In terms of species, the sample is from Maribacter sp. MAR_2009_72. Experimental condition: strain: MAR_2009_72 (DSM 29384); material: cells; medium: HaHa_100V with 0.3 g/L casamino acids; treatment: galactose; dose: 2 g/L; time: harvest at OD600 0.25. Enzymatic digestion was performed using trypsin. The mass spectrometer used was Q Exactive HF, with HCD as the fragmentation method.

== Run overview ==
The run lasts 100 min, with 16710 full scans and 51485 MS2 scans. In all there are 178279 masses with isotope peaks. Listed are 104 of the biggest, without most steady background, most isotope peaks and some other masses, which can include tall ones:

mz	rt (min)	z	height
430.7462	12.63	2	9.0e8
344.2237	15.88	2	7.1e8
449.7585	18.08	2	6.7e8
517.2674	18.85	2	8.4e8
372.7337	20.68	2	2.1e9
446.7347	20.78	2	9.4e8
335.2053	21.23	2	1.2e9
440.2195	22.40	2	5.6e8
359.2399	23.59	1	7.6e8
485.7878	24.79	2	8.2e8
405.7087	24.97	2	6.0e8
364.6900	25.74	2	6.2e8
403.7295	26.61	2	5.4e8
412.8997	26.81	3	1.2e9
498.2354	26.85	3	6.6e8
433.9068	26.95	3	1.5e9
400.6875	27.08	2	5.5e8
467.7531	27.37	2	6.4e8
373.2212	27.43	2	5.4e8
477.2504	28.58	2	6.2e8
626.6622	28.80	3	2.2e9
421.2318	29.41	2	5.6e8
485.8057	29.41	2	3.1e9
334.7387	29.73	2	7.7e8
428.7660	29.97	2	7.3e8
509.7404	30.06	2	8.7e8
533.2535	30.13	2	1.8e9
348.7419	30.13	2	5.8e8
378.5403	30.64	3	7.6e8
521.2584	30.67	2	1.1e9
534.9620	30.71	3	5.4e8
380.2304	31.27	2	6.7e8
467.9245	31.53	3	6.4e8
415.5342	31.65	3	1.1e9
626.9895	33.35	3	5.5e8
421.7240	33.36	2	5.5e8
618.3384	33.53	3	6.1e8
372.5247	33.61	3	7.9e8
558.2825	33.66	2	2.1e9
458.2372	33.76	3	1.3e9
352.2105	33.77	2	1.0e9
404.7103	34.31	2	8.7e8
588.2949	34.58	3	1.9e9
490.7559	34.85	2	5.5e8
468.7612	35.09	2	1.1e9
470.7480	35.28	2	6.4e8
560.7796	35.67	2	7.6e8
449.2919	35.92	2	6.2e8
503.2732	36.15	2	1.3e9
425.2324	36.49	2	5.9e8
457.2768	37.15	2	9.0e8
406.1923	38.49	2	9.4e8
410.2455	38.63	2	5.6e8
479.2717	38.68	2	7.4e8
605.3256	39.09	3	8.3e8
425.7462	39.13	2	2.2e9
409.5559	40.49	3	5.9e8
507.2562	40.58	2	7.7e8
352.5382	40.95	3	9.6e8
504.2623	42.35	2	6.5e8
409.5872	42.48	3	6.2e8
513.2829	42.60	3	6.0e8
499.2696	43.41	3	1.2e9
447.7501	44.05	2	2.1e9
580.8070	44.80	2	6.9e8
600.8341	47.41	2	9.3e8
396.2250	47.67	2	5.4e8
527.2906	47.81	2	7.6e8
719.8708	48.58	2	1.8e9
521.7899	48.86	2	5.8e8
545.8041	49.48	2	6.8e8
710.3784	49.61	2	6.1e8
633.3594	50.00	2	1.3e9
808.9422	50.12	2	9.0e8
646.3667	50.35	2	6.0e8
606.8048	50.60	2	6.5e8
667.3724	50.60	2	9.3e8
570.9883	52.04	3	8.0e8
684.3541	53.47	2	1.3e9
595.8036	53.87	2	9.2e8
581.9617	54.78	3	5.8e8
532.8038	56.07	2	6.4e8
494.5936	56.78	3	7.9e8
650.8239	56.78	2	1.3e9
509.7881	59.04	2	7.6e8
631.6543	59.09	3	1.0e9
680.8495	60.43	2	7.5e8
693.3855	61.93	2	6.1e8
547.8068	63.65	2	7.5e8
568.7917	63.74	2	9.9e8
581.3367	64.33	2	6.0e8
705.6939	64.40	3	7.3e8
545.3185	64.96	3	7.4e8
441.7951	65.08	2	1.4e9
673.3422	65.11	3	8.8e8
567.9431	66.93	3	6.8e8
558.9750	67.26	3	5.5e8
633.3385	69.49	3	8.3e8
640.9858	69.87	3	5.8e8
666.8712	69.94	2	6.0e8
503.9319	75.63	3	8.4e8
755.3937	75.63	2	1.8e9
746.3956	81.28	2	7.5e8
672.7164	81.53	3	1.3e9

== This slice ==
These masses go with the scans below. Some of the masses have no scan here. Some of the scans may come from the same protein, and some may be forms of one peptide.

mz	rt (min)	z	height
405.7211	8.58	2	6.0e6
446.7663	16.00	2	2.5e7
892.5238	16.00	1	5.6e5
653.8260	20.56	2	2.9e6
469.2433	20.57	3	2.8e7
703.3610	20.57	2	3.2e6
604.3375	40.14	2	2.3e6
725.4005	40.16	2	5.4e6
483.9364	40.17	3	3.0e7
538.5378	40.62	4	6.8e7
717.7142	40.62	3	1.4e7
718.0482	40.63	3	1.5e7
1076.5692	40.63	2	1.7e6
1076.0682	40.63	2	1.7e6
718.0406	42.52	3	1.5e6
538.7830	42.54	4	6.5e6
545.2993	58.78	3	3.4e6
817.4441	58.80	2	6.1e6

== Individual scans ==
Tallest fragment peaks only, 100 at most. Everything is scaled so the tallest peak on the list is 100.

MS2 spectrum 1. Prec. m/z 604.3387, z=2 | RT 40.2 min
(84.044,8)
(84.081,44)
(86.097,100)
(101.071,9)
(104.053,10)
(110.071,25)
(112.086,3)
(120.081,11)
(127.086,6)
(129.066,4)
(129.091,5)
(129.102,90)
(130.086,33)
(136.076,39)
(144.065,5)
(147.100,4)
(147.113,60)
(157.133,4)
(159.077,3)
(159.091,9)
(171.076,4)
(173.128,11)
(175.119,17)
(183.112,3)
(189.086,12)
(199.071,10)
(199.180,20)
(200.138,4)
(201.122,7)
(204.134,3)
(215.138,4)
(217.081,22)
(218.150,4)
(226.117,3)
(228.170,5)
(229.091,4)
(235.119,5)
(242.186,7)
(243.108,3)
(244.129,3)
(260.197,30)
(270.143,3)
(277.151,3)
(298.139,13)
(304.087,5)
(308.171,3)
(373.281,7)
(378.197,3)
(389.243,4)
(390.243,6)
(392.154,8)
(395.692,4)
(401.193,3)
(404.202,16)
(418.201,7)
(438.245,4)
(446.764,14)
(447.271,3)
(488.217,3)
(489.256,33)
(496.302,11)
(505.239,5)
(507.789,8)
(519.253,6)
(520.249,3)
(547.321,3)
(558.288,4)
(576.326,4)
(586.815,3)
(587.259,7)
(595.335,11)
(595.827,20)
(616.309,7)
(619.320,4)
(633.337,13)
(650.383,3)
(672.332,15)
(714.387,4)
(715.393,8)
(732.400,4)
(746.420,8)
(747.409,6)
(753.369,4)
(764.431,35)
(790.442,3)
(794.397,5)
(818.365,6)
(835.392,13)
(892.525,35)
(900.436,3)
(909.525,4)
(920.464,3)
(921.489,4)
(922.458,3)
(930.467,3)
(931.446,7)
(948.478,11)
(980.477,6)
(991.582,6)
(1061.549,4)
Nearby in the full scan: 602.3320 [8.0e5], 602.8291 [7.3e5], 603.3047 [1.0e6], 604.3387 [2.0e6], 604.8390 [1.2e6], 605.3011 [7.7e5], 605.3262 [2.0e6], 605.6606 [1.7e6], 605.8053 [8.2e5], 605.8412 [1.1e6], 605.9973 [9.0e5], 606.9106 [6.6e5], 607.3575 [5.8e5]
Top candidate: DTVKNNYLIK (prob. 99%)
Assigned peaks: y1 at 147.113 | y2 at 260.197 | y3 at 373.281 | y5 at 650.383 | y6 at 764.431 | y7 at 892.525 | y7(2+) at 446.764 | y8 at 991.582 | y8(2+) at 496.302 | b2 at 217.081 | b5 at 558.288 | b6 at 672.332 | b7 at 835.392 | b7(2+) at 418.201 | b8 at 948.478 | b9 at 1061.549 | y1-H2O at 129.102 | y1-NH3 at 130.086 | y2-H2O at 242.186 | y6-NH3 at 747.409 | b2-H2O at 199.071 | b3-H2O at 298.139 | b7-NH3 at 818.365 | b8-H2O at 930.467 | b8-NH3 at 931.446 | a2 at 189.086 | parent-H2O(2+) at 595.335 | parent-NH3(2+) at 595.827 | int(TV-CO) at 173.128 | int(TV-H2O) at 183.112 | int(TV) at 201.122 | int(VK) at 228.170 | int(NN) at 229.091 | int(NNY) at 392.154 | int(NNYL) at 505.239 | int(KNNY) at 520.249 | imm K-NH3 at 84.081 | imm L/I at 86.097 | imm Y at 136.076

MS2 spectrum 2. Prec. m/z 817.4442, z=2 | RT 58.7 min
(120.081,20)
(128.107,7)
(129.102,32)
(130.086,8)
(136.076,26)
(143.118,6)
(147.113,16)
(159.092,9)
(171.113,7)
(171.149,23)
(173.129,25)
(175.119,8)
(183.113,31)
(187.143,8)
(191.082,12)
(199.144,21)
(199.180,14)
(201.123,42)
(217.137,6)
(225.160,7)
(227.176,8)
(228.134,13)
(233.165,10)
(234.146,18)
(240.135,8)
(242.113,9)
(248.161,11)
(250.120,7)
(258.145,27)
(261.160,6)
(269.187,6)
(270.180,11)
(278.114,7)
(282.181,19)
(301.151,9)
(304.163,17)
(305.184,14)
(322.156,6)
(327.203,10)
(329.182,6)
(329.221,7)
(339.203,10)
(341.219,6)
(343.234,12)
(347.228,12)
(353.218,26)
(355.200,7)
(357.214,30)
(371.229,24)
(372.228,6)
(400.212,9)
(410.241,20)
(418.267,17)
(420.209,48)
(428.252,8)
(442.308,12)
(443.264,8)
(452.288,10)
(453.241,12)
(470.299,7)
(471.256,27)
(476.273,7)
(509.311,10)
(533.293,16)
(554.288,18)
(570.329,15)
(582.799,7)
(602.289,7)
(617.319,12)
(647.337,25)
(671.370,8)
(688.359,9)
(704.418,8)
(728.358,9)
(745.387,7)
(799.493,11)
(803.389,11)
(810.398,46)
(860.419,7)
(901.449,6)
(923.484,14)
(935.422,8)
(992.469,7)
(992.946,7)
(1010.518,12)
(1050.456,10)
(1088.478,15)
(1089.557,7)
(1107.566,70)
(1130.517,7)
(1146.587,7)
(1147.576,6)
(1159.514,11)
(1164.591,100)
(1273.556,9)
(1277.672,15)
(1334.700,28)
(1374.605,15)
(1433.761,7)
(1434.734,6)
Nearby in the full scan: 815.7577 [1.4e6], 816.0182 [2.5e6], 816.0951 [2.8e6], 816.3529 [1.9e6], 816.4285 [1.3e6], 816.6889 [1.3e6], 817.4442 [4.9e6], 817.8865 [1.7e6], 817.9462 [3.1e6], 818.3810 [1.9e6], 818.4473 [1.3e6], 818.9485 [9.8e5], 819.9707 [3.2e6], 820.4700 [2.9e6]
Top candidate: VTVGLGPSIYNIDASK (prob. 85%) / VTVGLGPSIYNLDASK (prob. 15%)
I/L variants: identical fragment masses.
Assigned peaks (best match): y1 at 147.113 | y2 at 234.146 | y3 at 305.184 | y4 at 420.209 | y5 at 533.293 | y6 at 647.337 | y7 at 810.398 | y8 at 923.484 | y9 at 1010.518 | y10 at 1107.566 | y10(2+) at 554.288 | y11 at 1164.591 | y11(2+) at 582.799 | y12 at 1277.672 | y13 at 1334.700 | y14 at 1433.761 | b2 at 201.123 | b4 at 357.214 | b5 at 470.299 | y1-H2O at 129.102 | y1-NH3 at 130.086 | y8-H2O(2+) at 453.241 | y10-H2O at 1089.557 | y11-H2O at 1146.587 | b2-H2O at 183.113 | b3-H2O at 282.181 | b4-H2O at 339.203 | b5-H2O at 452.288 | b6-H2O at 509.311 | a2 at 173.129 | a4 at 329.221 | int(GL-CO) at 143.118 | int(GL) at 171.113 | int(NI) at 228.134 | int(TVG-H2O) at 240.135 | int(GPS) at 242.113 | int(YN-CO) at 250.120 | int(TVG) at 258.145 | int(VGL) at 270.180 | int(YN) at 278.114 | int(VGLG) at 327.203 | int(LGPS) at 355.200 | int(TVGL) at 371.229 | imm Y at 136.076

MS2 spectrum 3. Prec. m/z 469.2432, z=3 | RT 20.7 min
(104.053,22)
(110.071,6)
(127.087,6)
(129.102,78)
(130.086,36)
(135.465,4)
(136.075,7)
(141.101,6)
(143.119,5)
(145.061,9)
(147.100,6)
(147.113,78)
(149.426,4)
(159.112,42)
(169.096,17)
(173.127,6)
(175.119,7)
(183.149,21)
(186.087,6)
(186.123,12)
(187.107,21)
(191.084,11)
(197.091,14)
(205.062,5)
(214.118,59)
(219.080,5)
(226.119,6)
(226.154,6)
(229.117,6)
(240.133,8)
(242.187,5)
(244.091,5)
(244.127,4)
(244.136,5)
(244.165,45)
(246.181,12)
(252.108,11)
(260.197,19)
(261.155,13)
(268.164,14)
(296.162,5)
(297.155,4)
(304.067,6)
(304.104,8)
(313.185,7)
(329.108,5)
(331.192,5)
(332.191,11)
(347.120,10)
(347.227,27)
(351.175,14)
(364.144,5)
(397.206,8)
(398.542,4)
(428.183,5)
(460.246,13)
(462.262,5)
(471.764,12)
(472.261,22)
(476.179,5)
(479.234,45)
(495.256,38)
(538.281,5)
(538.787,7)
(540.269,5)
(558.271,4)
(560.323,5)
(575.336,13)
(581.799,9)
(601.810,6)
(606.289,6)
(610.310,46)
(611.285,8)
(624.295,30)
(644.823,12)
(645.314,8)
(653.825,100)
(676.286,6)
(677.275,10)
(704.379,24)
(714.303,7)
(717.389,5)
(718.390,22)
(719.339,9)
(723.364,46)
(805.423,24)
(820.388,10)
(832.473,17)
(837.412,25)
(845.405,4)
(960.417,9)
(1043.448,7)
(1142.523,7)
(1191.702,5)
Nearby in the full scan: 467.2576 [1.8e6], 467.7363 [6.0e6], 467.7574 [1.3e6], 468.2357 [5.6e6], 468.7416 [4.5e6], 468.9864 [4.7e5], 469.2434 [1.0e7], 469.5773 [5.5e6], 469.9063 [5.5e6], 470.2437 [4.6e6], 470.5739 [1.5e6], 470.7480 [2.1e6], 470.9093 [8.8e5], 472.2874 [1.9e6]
Top candidate: VSGSDQKELDTVK (prob. 99%)
Assigned peaks: y1 at 147.113 | y2 at 246.181 | y3 at 347.227 | y5 at 575.336 | y6 at 704.379 | y7 at 832.473 | y9(2+) at 538.281 | y10(2+) at 581.799 | y11(2+) at 610.310 | y12(2+) at 653.825 | b2 at 187.107 | b3 at 244.127 | y1-H2O at 129.102 | y1-NH3 at 130.086 | y8-H2O(2+) at 471.764 | y8-NH3(2+) at 472.261 | y12-H2O(2+) at 644.823 | y12-NH3(2+) at 645.314 | b2-H2O at 169.096 | b3-H2O at 226.119 | b11-H2O at 1142.523 | a2 at 159.112 | int(SGSD) at 347.120 | y9(2+) isotope at 538.787

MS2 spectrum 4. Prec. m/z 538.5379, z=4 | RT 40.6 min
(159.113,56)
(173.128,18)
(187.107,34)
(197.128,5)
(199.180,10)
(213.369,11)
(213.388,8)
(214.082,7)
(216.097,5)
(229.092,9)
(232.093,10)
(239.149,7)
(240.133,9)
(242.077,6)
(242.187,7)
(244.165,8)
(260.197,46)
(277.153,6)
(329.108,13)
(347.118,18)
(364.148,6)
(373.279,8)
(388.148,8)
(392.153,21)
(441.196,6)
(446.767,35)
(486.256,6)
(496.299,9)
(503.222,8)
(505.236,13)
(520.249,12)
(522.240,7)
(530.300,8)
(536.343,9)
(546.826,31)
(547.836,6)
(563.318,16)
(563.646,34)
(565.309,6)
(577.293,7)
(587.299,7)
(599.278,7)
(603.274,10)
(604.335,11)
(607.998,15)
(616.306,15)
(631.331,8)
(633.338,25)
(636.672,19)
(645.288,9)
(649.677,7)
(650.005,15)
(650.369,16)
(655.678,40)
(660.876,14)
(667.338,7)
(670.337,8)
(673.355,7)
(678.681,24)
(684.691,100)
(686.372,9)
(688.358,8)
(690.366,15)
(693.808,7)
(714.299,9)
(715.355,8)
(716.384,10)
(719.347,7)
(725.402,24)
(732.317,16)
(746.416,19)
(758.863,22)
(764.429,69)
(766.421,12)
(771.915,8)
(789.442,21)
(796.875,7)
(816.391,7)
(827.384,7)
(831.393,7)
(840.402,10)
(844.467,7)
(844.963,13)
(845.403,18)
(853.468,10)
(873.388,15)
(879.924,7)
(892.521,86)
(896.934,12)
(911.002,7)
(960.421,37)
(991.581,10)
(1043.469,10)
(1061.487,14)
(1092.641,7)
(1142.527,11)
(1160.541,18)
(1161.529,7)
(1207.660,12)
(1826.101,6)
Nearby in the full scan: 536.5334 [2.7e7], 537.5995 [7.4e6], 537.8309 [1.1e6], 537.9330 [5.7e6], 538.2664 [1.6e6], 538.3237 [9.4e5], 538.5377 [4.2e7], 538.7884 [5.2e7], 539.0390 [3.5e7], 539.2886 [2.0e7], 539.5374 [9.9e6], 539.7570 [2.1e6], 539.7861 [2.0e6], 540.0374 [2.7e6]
Compared with scan 3, the neutral mass is about 745.41 Da heavier. Recurring here: scan 3's b2. Moved by the same mass, divided by the ion's charge: that scan's y1 to 892.521 (y7 here), y2 to 991.581 (y8 here), y3 to 1092.641 (y9 here), y9(2+) to 911.002 (y15(2+) here).
Top candidate: VSGSDQKELDTVKNNYLIK (prob. 99%)
Assigned peaks: y2 at 260.197 | y3 at 373.279 | y4 at 536.343 | y6 at 764.429 | y7 at 892.521 | y7(2+) at 446.767 | y8 at 991.581 | y8(2+) at 496.299 | y9 at 1092.641 | y9(2+) at 546.826 | y10 at 1207.660 | y10(2+) at 604.335 | y11(2+) at 660.876 | y12(2+) at 725.402 | y13(2+) at 789.442 | y14(2+) at 853.468 | y15(2+) at 911.002 | y16(3+) at 636.672 | y17(3+) at 655.678 | y18(3+) at 684.691 | b2 at 187.107 | b8 at 831.393 | b11 at 1160.541 | y2-H2O at 242.187 | y12-H2O(2+) at 716.384 | y14-H2O(2+) at 844.467 | y14-NH3(2+) at 844.963 | b11-H2O at 1142.527 | a2 at 159.113 | int(SGS-H2O) at 214.082 | int(NN) at 229.092 | int(SGS) at 232.093 | int(YL) at 277.153 | int(SGSD) at 347.118 | int(GSDQ) at 388.148 | int(NNY) at 392.153 | int(KELD) at 486.256 | int(NNYL) at 505.236 | int(KNNY) at 520.249

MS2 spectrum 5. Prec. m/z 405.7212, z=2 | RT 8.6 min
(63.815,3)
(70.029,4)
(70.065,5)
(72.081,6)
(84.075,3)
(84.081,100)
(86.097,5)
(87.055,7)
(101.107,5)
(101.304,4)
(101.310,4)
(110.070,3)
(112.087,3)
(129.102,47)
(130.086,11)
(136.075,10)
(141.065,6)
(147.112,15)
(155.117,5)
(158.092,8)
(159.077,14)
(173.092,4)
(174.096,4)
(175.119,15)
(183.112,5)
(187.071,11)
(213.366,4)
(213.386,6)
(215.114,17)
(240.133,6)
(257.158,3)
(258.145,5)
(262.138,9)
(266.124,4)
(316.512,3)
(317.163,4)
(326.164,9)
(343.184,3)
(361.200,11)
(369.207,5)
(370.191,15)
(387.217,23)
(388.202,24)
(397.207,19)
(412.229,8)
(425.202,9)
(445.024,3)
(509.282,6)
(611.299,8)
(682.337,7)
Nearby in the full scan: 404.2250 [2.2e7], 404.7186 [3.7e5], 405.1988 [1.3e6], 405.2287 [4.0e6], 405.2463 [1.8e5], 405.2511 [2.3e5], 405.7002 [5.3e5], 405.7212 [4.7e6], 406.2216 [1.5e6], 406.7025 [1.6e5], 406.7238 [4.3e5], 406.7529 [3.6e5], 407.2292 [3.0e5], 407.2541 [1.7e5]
Top candidate: KASVYDK (prob. 80%) / KATFTDK (prob. 5%)
Another sequence also explains some of the peaks.
Assigned peaks (best match): y1 at 147.112 | y2 at 262.138 | y3 at 425.202 | y5 at 611.299 | y6 at 682.337 | y1-H2O at 129.102 | y1-NH3 at 130.086 | b2-NH3 at 183.112 | b4-NH3 at 369.207 | a1 at 101.107 | parent-NH3(2+) at 397.207 | int(ASV-H2O) at 240.133 | int(ASV) at 258.145 | imm V at 72.081 | imm K-NH3 at 84.081 | imm Y at 136.075

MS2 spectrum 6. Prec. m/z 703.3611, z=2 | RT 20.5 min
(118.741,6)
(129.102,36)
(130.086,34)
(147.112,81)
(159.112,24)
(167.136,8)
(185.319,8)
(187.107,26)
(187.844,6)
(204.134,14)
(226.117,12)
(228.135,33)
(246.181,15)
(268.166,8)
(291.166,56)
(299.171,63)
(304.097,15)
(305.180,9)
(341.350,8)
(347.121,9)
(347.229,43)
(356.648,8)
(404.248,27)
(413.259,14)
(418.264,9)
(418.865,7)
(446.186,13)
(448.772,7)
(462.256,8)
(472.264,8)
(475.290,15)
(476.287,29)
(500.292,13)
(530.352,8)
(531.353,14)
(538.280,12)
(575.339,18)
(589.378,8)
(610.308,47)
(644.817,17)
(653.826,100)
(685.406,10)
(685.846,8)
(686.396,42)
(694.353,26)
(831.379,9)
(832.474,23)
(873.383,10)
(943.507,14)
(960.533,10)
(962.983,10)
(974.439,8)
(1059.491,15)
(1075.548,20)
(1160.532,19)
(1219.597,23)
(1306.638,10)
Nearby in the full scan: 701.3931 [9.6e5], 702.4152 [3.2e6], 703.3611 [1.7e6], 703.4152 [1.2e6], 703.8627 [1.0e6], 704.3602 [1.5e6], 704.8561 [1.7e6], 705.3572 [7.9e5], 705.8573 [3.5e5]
Same neutral mass as scan 3, at another charge and at about the same time. The peaks in common include that scan's y1, y2, y3, y5, y7, y9(2+), y11(2+) and y12(2+).
Top candidate: VSGSDQKELDTVK (prob. 99%)
Assigned peaks: y1 at 147.112 | y2 at 246.181 | y3 at 347.229 | y4 at 462.256 | y5 at 575.339 | y7 at 832.474 | y8 at 960.533 | y9 at 1075.548 | y9(2+) at 538.280 | y11(2+) at 610.308 | y12 at 1306.638 | y12(2+) at 653.826 | b2 at 187.107 | b5 at 446.186 | b8 at 831.379 | b10 at 1059.491 | b11 at 1160.532 | y1-H2O at 129.102 | y1-NH3 at 130.086 | y8-NH3 at 943.507 | y12-H2O(2+) at 644.817 | b3-H2O at 226.117 | a2 at 159.112 | parent-H2O(2+) at 694.353 | int(SGSD) at 347.121

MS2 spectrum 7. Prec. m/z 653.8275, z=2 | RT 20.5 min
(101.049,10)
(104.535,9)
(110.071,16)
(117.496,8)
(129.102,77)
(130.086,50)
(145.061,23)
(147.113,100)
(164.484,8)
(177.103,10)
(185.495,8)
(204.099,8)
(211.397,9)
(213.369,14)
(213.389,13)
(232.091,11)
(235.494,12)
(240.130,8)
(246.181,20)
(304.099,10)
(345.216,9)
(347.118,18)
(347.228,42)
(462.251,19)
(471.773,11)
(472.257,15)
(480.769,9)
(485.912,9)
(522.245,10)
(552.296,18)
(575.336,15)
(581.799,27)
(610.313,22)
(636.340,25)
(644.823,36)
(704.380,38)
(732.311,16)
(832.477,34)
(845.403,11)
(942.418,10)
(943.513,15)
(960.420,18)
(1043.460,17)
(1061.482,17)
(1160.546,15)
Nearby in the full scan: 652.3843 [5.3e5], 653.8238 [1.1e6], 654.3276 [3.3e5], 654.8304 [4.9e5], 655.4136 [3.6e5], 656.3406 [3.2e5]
Relative to scan 6, the neutral mass is about 99.07 Da lighter. The two peak together, so the shorter may have broken off the longer in the ion source. Shared peaks include that scan's y1, y2, y3, y4, y5, y7 and y11(2+). Shifted by that mass: scan 6's b5 to 347.118 (b4 here), b8 to 732.311 (b7 here), b10 to 960.420 (b9 here), b11 to 1061.482 (b10 here).
Top candidate: SGSDQKELDTVK (prob. 99%)
Assigned peaks: y1 at 147.113 | y2 at 246.181 | y3 at 347.228 | y4 at 462.251 | y5 at 575.336 | y6 at 704.380 | y7 at 832.477 | y8(2+) at 480.769 | y10(2+) at 581.799 | y11(2+) at 610.313 | b2 at 145.061 | b3 at 232.091 | b4 at 347.118 | b7 at 732.311 | b8 at 845.403 | b9 at 960.420 | b10 at 1061.482 | b11 at 1160.546 | y1-H2O at 129.102 | y1-NH3 at 130.086 | y8-NH3 at 943.513 | y8-H2O(2+) at 471.773 | y8-NH3(2+) at 472.257 | b9-H2O at 942.418 | b10-H2O at 1043.460 | a3 at 204.099 | parent-H2O(2+) at 644.823

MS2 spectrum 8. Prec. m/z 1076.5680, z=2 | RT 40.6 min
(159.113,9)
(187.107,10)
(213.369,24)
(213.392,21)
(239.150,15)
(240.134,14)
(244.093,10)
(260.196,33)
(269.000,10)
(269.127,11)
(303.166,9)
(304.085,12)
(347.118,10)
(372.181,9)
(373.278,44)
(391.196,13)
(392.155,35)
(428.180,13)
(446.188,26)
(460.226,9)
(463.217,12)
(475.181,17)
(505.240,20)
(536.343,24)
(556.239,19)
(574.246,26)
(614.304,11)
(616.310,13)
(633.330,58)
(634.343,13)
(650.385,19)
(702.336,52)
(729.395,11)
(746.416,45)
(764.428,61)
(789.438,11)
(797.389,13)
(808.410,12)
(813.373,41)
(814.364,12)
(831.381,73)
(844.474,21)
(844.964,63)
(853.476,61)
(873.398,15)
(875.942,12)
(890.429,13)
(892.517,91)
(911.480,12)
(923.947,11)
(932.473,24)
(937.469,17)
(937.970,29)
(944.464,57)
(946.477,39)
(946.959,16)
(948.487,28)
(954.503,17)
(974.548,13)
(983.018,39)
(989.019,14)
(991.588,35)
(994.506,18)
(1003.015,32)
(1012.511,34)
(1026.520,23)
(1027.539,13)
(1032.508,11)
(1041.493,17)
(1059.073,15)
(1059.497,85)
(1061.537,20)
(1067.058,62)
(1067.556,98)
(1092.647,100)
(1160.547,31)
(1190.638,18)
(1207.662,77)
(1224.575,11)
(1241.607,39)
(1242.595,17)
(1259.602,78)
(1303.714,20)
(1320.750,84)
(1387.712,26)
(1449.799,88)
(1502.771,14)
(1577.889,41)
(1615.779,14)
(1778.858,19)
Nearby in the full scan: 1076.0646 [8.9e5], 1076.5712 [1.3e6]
Top candidate: VSGSDQKELDTVKNNYLIK isolated at M+1 (prob. 99%)
Assigned peaks: y2 at 260.196 | y3 at 373.278 | y4 at 536.343 | y5 at 650.385 | y6 at 764.428 | y7 at 892.517 | y8 at 991.588 | y9 at 1092.647 | y10 at 1207.662 | y11 at 1320.750 | y12 at 1449.799 | y13 at 1577.889 | y13(2+) at 789.438 | y14(2+) at 853.476 | y16(2+) at 954.503 | y17(2+) at 983.018 | y18(2+) at 1026.520 | b2 at 187.107 | b5 at 446.188 | b6 at 574.246 | b7 at 702.336 | b8 at 831.381 | b9 at 944.464 | b10 at 1059.497 | b11 at 1160.547 | b12 at 1259.602 | b13 at 1387.712 | b15 at 1615.779 | b15(2+) at 808.410 | b16 at 1778.858 | b17(2+) at 946.477 | b18(2+) at 1003.015 | y8-NH3 at 974.548 | y10-NH3 at 1190.638 | y11-NH3 at 1303.714 | y14-H2O(2+) at 844.474 | y14-NH3(2+) at 844.964 | b5-H2O at 428.180 | b6-H2O at 556.239 | b8-H2O at 813.373 | b8-NH3 at 814.364 | b10-H2O at 1041.493 | b12-H2O at 1241.607 | b12-NH3 at 1242.595 | b17-H2O(2+) at 937.469 | b17-NH3(2+) at 937.970 | b18-NH3(2+) at 994.506 | a2 at 159.113 | parent-H2O(2+) at 1067.058 | parent-NH3(2+) at 1067.556 | int(DQ) at 244.093 | int(SGSD) at 347.118 | int(NYL) at 391.196 | int(NNY) at 392.155 | int(NNYL) at 505.240

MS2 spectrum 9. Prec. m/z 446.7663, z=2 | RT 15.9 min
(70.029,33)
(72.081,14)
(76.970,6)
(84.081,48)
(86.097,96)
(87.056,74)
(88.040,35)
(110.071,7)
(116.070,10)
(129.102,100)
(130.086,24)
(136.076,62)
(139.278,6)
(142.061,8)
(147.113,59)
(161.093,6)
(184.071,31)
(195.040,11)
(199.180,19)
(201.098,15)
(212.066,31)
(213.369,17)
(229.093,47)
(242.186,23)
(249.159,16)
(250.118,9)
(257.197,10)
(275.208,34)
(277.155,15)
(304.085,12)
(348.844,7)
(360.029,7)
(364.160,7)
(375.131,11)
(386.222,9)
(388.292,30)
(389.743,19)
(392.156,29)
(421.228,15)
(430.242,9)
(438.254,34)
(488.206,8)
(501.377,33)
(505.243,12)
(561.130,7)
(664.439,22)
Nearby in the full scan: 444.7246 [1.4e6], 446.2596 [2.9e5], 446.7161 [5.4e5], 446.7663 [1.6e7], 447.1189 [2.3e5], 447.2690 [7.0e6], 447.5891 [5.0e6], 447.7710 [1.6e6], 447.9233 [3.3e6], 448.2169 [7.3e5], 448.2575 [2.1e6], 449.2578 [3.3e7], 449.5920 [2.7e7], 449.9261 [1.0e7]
Top candidate: NNYLIKK (prob. 99%)
Assigned peaks: y1 at 147.113 | y2 at 275.208 | y3 at 388.292 | y4 at 501.377 | y5 at 664.439 | y6(2+) at 389.743 | b2 at 229.093 | b3 at 392.156 | b4 at 505.243 | y1-H2O at 129.102 | y1-NH3 at 130.086 | y2-H2O at 257.197 | b2-NH3 at 212.066 | b3-NH3 at 375.131 | a1 at 87.056 | a2 at 201.098 | a3 at 364.160 | parent-NH3(2+) at 438.254 | int(IK) at 242.186 | int(YL-CO) at 249.159 | int(YL) at 277.155 | imm K-NH3 at 84.081 | imm L/I at 86.097 | imm Y at 136.076

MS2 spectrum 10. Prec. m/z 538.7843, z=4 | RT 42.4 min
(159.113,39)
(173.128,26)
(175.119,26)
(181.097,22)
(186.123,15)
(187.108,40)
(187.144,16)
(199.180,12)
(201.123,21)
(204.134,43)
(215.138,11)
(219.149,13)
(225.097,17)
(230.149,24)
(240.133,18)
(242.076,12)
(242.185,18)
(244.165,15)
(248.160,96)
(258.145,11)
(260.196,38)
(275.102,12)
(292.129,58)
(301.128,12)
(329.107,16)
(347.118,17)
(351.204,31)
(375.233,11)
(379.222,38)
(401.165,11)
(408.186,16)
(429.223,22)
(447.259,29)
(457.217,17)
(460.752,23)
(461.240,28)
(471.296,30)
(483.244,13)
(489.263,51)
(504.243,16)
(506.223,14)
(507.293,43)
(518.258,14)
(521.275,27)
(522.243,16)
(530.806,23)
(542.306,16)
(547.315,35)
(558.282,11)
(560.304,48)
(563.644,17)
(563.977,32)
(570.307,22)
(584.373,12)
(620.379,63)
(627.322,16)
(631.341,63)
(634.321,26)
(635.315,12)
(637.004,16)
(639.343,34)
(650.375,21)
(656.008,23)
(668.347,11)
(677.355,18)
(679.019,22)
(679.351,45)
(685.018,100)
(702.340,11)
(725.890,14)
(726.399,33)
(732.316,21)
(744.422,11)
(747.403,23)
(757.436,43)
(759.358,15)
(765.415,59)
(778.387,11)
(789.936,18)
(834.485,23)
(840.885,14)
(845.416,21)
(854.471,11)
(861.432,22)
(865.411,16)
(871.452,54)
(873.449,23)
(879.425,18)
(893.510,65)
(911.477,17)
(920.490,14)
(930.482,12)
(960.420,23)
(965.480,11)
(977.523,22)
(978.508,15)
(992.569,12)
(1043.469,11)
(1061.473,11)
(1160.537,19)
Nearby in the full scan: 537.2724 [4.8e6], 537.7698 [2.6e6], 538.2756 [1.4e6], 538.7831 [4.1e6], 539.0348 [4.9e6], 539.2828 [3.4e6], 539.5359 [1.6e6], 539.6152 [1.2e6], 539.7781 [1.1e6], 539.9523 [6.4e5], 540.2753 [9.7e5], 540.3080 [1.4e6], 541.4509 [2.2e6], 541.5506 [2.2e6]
Relative to scan 4, this peptide measures about 0.99 Da heavier. Shared peaks include scan 4's b2, b11 and y2. Shifted by that mass, divided by the ion's charge: scan 4's y6 to 765.415, y7 to 893.510, y7(2+) to 447.259, y8 to 992.569, y9(2+) to 547.315.
Top candidate: VSGSDQKELDTVKN[+0.9840]NYLIK (prob. 85%) / VSGSDQKELDTVKNN[+0.9840]YLIK (prob. 10%)
Same sequence; the site is what is uncertain.
Assigned peaks (best match): y2 at 260.196 | y3(2+) at 187.144 | y5 at 650.375 | y6 at 765.415 | y7 at 893.510 | y7(2+) at 447.259 | y8 at 992.569 | y9(2+) at 547.315 | y12(2+) at 725.890 | y13(2+) at 789.936 | y15(2+) at 911.477 | y16(3+) at 637.004 | y17(3+) at 656.008 | y18(3+) at 685.018 | b2 at 187.108 | b7 at 702.340 | b11 at 1160.537 | y2-H2O at 242.185 | a2 at 159.113 | int(SGSD) at 347.118 | int(N[+0.9840]NYL) at 506.223

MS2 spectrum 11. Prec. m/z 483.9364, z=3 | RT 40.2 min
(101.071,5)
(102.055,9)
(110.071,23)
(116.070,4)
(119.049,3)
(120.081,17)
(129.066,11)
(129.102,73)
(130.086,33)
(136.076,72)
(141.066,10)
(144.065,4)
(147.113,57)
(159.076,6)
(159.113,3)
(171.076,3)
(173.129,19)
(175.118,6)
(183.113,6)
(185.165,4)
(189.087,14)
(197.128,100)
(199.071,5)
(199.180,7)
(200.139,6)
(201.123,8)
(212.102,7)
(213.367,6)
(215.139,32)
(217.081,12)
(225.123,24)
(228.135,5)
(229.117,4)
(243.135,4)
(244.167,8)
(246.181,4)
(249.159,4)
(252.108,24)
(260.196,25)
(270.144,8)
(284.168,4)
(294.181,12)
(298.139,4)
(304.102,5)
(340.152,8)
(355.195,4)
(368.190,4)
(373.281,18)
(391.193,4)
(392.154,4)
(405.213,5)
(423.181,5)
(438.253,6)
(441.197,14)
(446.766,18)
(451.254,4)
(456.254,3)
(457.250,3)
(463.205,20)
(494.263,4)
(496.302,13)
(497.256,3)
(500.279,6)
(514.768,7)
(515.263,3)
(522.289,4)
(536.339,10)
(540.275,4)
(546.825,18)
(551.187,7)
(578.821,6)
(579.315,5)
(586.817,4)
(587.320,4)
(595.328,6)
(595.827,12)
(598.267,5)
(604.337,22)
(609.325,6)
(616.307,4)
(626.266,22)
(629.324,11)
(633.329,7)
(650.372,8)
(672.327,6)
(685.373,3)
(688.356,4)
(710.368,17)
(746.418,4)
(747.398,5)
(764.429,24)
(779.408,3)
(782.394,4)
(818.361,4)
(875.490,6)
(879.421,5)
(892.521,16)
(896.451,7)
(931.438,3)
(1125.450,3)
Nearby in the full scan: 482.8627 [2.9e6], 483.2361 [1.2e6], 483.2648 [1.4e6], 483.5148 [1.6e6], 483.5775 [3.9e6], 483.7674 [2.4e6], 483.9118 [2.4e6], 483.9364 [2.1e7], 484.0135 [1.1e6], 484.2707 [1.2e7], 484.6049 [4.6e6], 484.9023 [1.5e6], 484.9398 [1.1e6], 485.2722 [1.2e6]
Against scan 1, the neutral mass is about 242.12 Da heavier. The two peak together, so the shorter may have broken off the longer in the ion source. The peaks in common include that scan's y1, y2, y3, y6, y7, y7(2+) and y8(2+).
Top candidate: ELDTVKNNYLIK (prob. 99%)
Assigned peaks: y1 at 147.113 | y2 at 260.196 | y3 at 373.281 | y4 at 536.339 | y6 at 764.429 | y7 at 892.521 | y7(2+) at 446.766 | y8(2+) at 496.302 | y9(2+) at 546.825 | y10(2+) at 604.337 | b2 at 243.135 | y1-H2O at 129.102 | y1-NH3 at 130.086 | y6-NH3 at 747.398 | y7-NH3 at 875.490 | y7-NH3(2+) at 438.253 | y10-H2O(2+) at 595.328 | y10-NH3(2+) at 595.827 | b2-H2O at 225.123 | b3-H2O at 340.152 | b4-H2O at 441.197 | b7-H2O at 782.394 | b8-H2O at 896.451 | a1 at 102.055 | a2 at 215.139 | int(TV-CO) at 173.129 | int(TV-H2O) at 183.113 | int(DT-CO) at 189.087 | int(DT-H2O) at 199.071 | int(TV) at 201.123 | int(DT) at 217.081 | int(LD) at 229.117 | int(NNY) at 392.154 | int(VKNN) at 456.254 | imm Y at 136.076
Further peaks fit a co-eluting peptide: HNPNYLTSVEFK, charge 3, m/z 483.58; its peaks: b2 at 252.108 | y2 at 294.181 | b4 at 463.205 | y4 at 522.289 | y5 at 609.325 | b5 at 626.266 | y6 at 710.368

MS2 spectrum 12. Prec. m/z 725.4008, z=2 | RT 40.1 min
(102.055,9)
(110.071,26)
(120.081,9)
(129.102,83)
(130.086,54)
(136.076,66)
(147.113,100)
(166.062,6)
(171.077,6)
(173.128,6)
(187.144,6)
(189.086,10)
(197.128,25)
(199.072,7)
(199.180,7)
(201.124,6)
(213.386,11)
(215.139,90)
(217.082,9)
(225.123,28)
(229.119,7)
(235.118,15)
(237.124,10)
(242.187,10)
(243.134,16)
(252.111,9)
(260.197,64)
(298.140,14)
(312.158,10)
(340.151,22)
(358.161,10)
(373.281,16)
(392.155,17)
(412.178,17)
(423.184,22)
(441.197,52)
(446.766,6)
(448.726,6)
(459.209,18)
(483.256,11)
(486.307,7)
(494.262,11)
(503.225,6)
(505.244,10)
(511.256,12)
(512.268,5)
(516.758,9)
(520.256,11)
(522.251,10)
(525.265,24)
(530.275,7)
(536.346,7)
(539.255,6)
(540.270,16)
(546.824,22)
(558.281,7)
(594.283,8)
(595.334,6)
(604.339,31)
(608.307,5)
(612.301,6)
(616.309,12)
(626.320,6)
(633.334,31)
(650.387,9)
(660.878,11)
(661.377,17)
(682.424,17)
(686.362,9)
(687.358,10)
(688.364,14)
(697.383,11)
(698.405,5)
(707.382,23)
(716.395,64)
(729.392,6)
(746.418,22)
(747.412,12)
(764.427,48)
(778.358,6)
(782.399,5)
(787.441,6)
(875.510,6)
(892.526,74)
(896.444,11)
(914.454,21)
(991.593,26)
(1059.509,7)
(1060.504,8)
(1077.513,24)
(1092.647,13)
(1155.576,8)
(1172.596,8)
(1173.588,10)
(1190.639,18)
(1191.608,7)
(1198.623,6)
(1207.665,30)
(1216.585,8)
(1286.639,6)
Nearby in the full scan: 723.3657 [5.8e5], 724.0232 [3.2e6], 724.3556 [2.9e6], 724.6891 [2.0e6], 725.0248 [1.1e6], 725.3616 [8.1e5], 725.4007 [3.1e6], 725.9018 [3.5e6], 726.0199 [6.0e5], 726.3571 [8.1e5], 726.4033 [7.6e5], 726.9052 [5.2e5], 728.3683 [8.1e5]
The same neutral mass as scan 11, in a different charge state and at about the same time. Shared peaks include scan 11's y2, y3, y4, y6, y7, y7(2+), y9(2+) and y10(2+).
Top candidate: ELDTVKNNYLIK (prob. 99%)
Assigned peaks: y1 at 147.113 | y2 at 260.197 | y3 at 373.281 | y4 at 536.346 | y5 at 650.387 | y6 at 764.427 | y7 at 892.526 | y7(2+) at 446.766 | y8 at 991.593 | y9 at 1092.647 | y9(2+) at 546.824 | y10 at 1207.665 | y10(2+) at 604.339 | y11(2+) at 660.878 | b2 at 243.134 | b3 at 358.161 | b4 at 459.209 | b5 at 558.281 | b6 at 686.362 | b8 at 914.454 | b9 at 1077.513 | b9(2+) at 539.255 | y1-H2O at 129.102 | y1-NH3 at 130.086 | y2-H2O at 242.187 | y6-NH3 at 747.412 | y7-NH3 at 875.510 | y10-NH3 at 1190.639 | y10-H2O(2+) at 595.334 | b2-H2O at 225.123 | b3-H2O at 340.151 | b4-H2O at 441.197 | b5-H2O at 540.270 | b7-H2O at 782.399 | b8-H2O at 896.444 | b8-H2O(2+) at 448.726 | b9-H2O at 1059.509 | b9-NH3 at 1060.504 | b10-H2O at 1172.596 | b10-NH3 at 1173.588 | a1 at 102.055 | a2 at 215.139 | parent-H2O(2+) at 716.395 | int(TV-CO) at 173.128 | int(DT-CO) at 189.086 | int(DT-H2O) at 199.072 | int(TV) at 201.124 | int(DT) at 217.082 | int(LD) at 229.119 | int(NNY) at 392.155 | imm Y at 136.076 | y11(2+) isotope at 661.377

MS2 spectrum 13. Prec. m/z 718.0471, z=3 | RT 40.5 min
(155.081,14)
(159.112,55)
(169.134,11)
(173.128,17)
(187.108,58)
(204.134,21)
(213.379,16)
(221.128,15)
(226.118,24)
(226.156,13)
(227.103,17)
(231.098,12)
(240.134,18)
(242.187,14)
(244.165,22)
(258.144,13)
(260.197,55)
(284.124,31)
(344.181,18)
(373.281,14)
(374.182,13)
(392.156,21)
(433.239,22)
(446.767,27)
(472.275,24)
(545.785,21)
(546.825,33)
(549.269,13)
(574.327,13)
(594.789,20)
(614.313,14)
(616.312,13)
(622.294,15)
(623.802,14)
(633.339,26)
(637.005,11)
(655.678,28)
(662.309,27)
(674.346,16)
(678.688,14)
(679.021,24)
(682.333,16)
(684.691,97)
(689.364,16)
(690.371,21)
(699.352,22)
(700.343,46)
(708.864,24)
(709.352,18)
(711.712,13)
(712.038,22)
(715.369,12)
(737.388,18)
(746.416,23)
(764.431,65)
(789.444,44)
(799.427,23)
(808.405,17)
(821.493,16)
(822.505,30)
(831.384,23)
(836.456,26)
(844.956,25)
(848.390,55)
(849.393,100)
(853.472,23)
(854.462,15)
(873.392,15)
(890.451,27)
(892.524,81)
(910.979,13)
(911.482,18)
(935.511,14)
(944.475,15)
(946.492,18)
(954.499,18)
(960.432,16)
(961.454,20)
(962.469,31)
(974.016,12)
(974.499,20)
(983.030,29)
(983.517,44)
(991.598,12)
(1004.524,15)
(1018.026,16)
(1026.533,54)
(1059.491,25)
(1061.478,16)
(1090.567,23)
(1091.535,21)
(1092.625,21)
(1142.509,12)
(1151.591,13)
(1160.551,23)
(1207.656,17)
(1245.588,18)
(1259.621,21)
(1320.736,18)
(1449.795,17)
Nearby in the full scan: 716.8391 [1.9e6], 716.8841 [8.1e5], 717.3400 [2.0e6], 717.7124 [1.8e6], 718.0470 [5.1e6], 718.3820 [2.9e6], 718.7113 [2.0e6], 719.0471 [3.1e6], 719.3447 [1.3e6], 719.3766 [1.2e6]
Top candidate: VSGSDQKELDTVKNNYLIK isolated at M+1 (prob. 99%)
Assigned peaks: y2 at 260.197 | y3 at 373.281 | y6 at 764.431 | y7 at 892.524 | y7(2+) at 446.767 | y8 at 991.598 | y9 at 1092.625 | y9(2+) at 546.825 | y10 at 1207.656 | y11 at 1320.736 | y12 at 1449.795 | y13(2+) at 789.444 | y14(2+) at 853.472 | y15(2+) at 910.979 | y16(2+) at 954.499 | y17(2+) at 983.030 | y17(3+) at 655.678 | y18(2+) at 1026.533 | y18(3+) at 684.691 | b2 at 187.108 | b8 at 831.384 | b9 at 944.475 | b10 at 1059.491 | b11 at 1160.551 | b12 at 1259.621 | b15(2+) at 808.405 | b17(2+) at 946.492 | y2-H2O at 242.187 | y14-NH3(2+) at 844.956 | y17-H2O(2+) at 974.016 | y17-NH3(2+) at 974.499 | y18-NH3(2+) at 1018.026 | b3-H2O at 226.118 | a2 at 159.112 | parent-H2O(3+) at 711.712 | parent-NH3(3+) at 712.038 | int(NNY) at 392.156 | y15(2+) isotope at 911.482

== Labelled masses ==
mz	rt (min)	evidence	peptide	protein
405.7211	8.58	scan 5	KASVYDK (uncertain)	DUF2853 domain-containing protein (A0A1H4QJM1), if the peptide is right
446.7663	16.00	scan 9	NNYLIKK	DUF2853 domain-containing protein (A0A1H4QJM1)
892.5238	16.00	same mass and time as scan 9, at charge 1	NNYLIKK	DUF2853 domain-containing protein (A0A1H4QJM1)
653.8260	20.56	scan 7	SGSDQKELDTVK	DUF2853 domain-containing protein (A0A1H4QJM1)
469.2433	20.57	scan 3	VSGSDQKELDTVK	DUF2853 domain-containing protein (A0A1H4QJM1)
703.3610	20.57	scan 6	VSGSDQKELDTVK	DUF2853 domain-containing protein (A0A1H4QJM1)
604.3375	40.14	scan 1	DTVKNNYLIK	DUF2853 domain-containing protein (A0A1H4QJM1)
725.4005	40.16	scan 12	ELDTVKNNYLIK	DUF2853 domain-containing protein (A0A1H4QJM1)
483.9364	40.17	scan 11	ELDTVKNNYLIK	DUF2853 domain-containing protein (A0A1H4QJM1)
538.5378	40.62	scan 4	VSGSDQKELDTVKNNYLIK	DUF2853 domain-containing protein (A0A1H4QJM1)
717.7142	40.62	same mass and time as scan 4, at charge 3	VSGSDQKELDTVKNNYLIK	DUF2853 domain-containing protein (A0A1H4QJM1)
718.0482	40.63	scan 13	VSGSDQKELDTVKNNYLIK isolated at M+1	DUF2853 domain-containing protein (A0A1H4QJM1)
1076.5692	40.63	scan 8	VSGSDQKELDTVKNNYLIK isolated at M+1	DUF2853 domain-containing protein (A0A1H4QJM1)
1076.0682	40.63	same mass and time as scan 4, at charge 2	VSGSDQKELDTVKNNYLIK	DUF2853 domain-containing protein (A0A1H4QJM1)
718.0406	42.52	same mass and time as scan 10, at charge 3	VSGSDQKELDTVKN[+0.9840]NYLIK (site uncertain)	DUF2853 domain-containing protein (A0A1H4QJM1)
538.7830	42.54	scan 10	VSGSDQKELDTVKN[+0.9840]NYLIK (site uncertain)	DUF2853 domain-containing protein (A0A1H4QJM1)
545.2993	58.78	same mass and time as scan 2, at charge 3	VTVGLGPSIYNIDASK	DUF2853 domain-containing protein (A0A1H4QJM1)
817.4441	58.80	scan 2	VTVGLGPSIYNIDASK	DUF2853 domain-containing protein (A0A1H4QJM1)

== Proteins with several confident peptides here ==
- Scans 1, 2, 3, 4, 6, 7, 8, 9, 10, 11, 12 and 13: 7 peptides of DUF2853 domain-containing protein (SAMN05192540_2597, A0A1H4QJM1, Maribacter dokdonensis). These scans cover residues 31-66 of its 114 residues. Scan 5 may belong here too.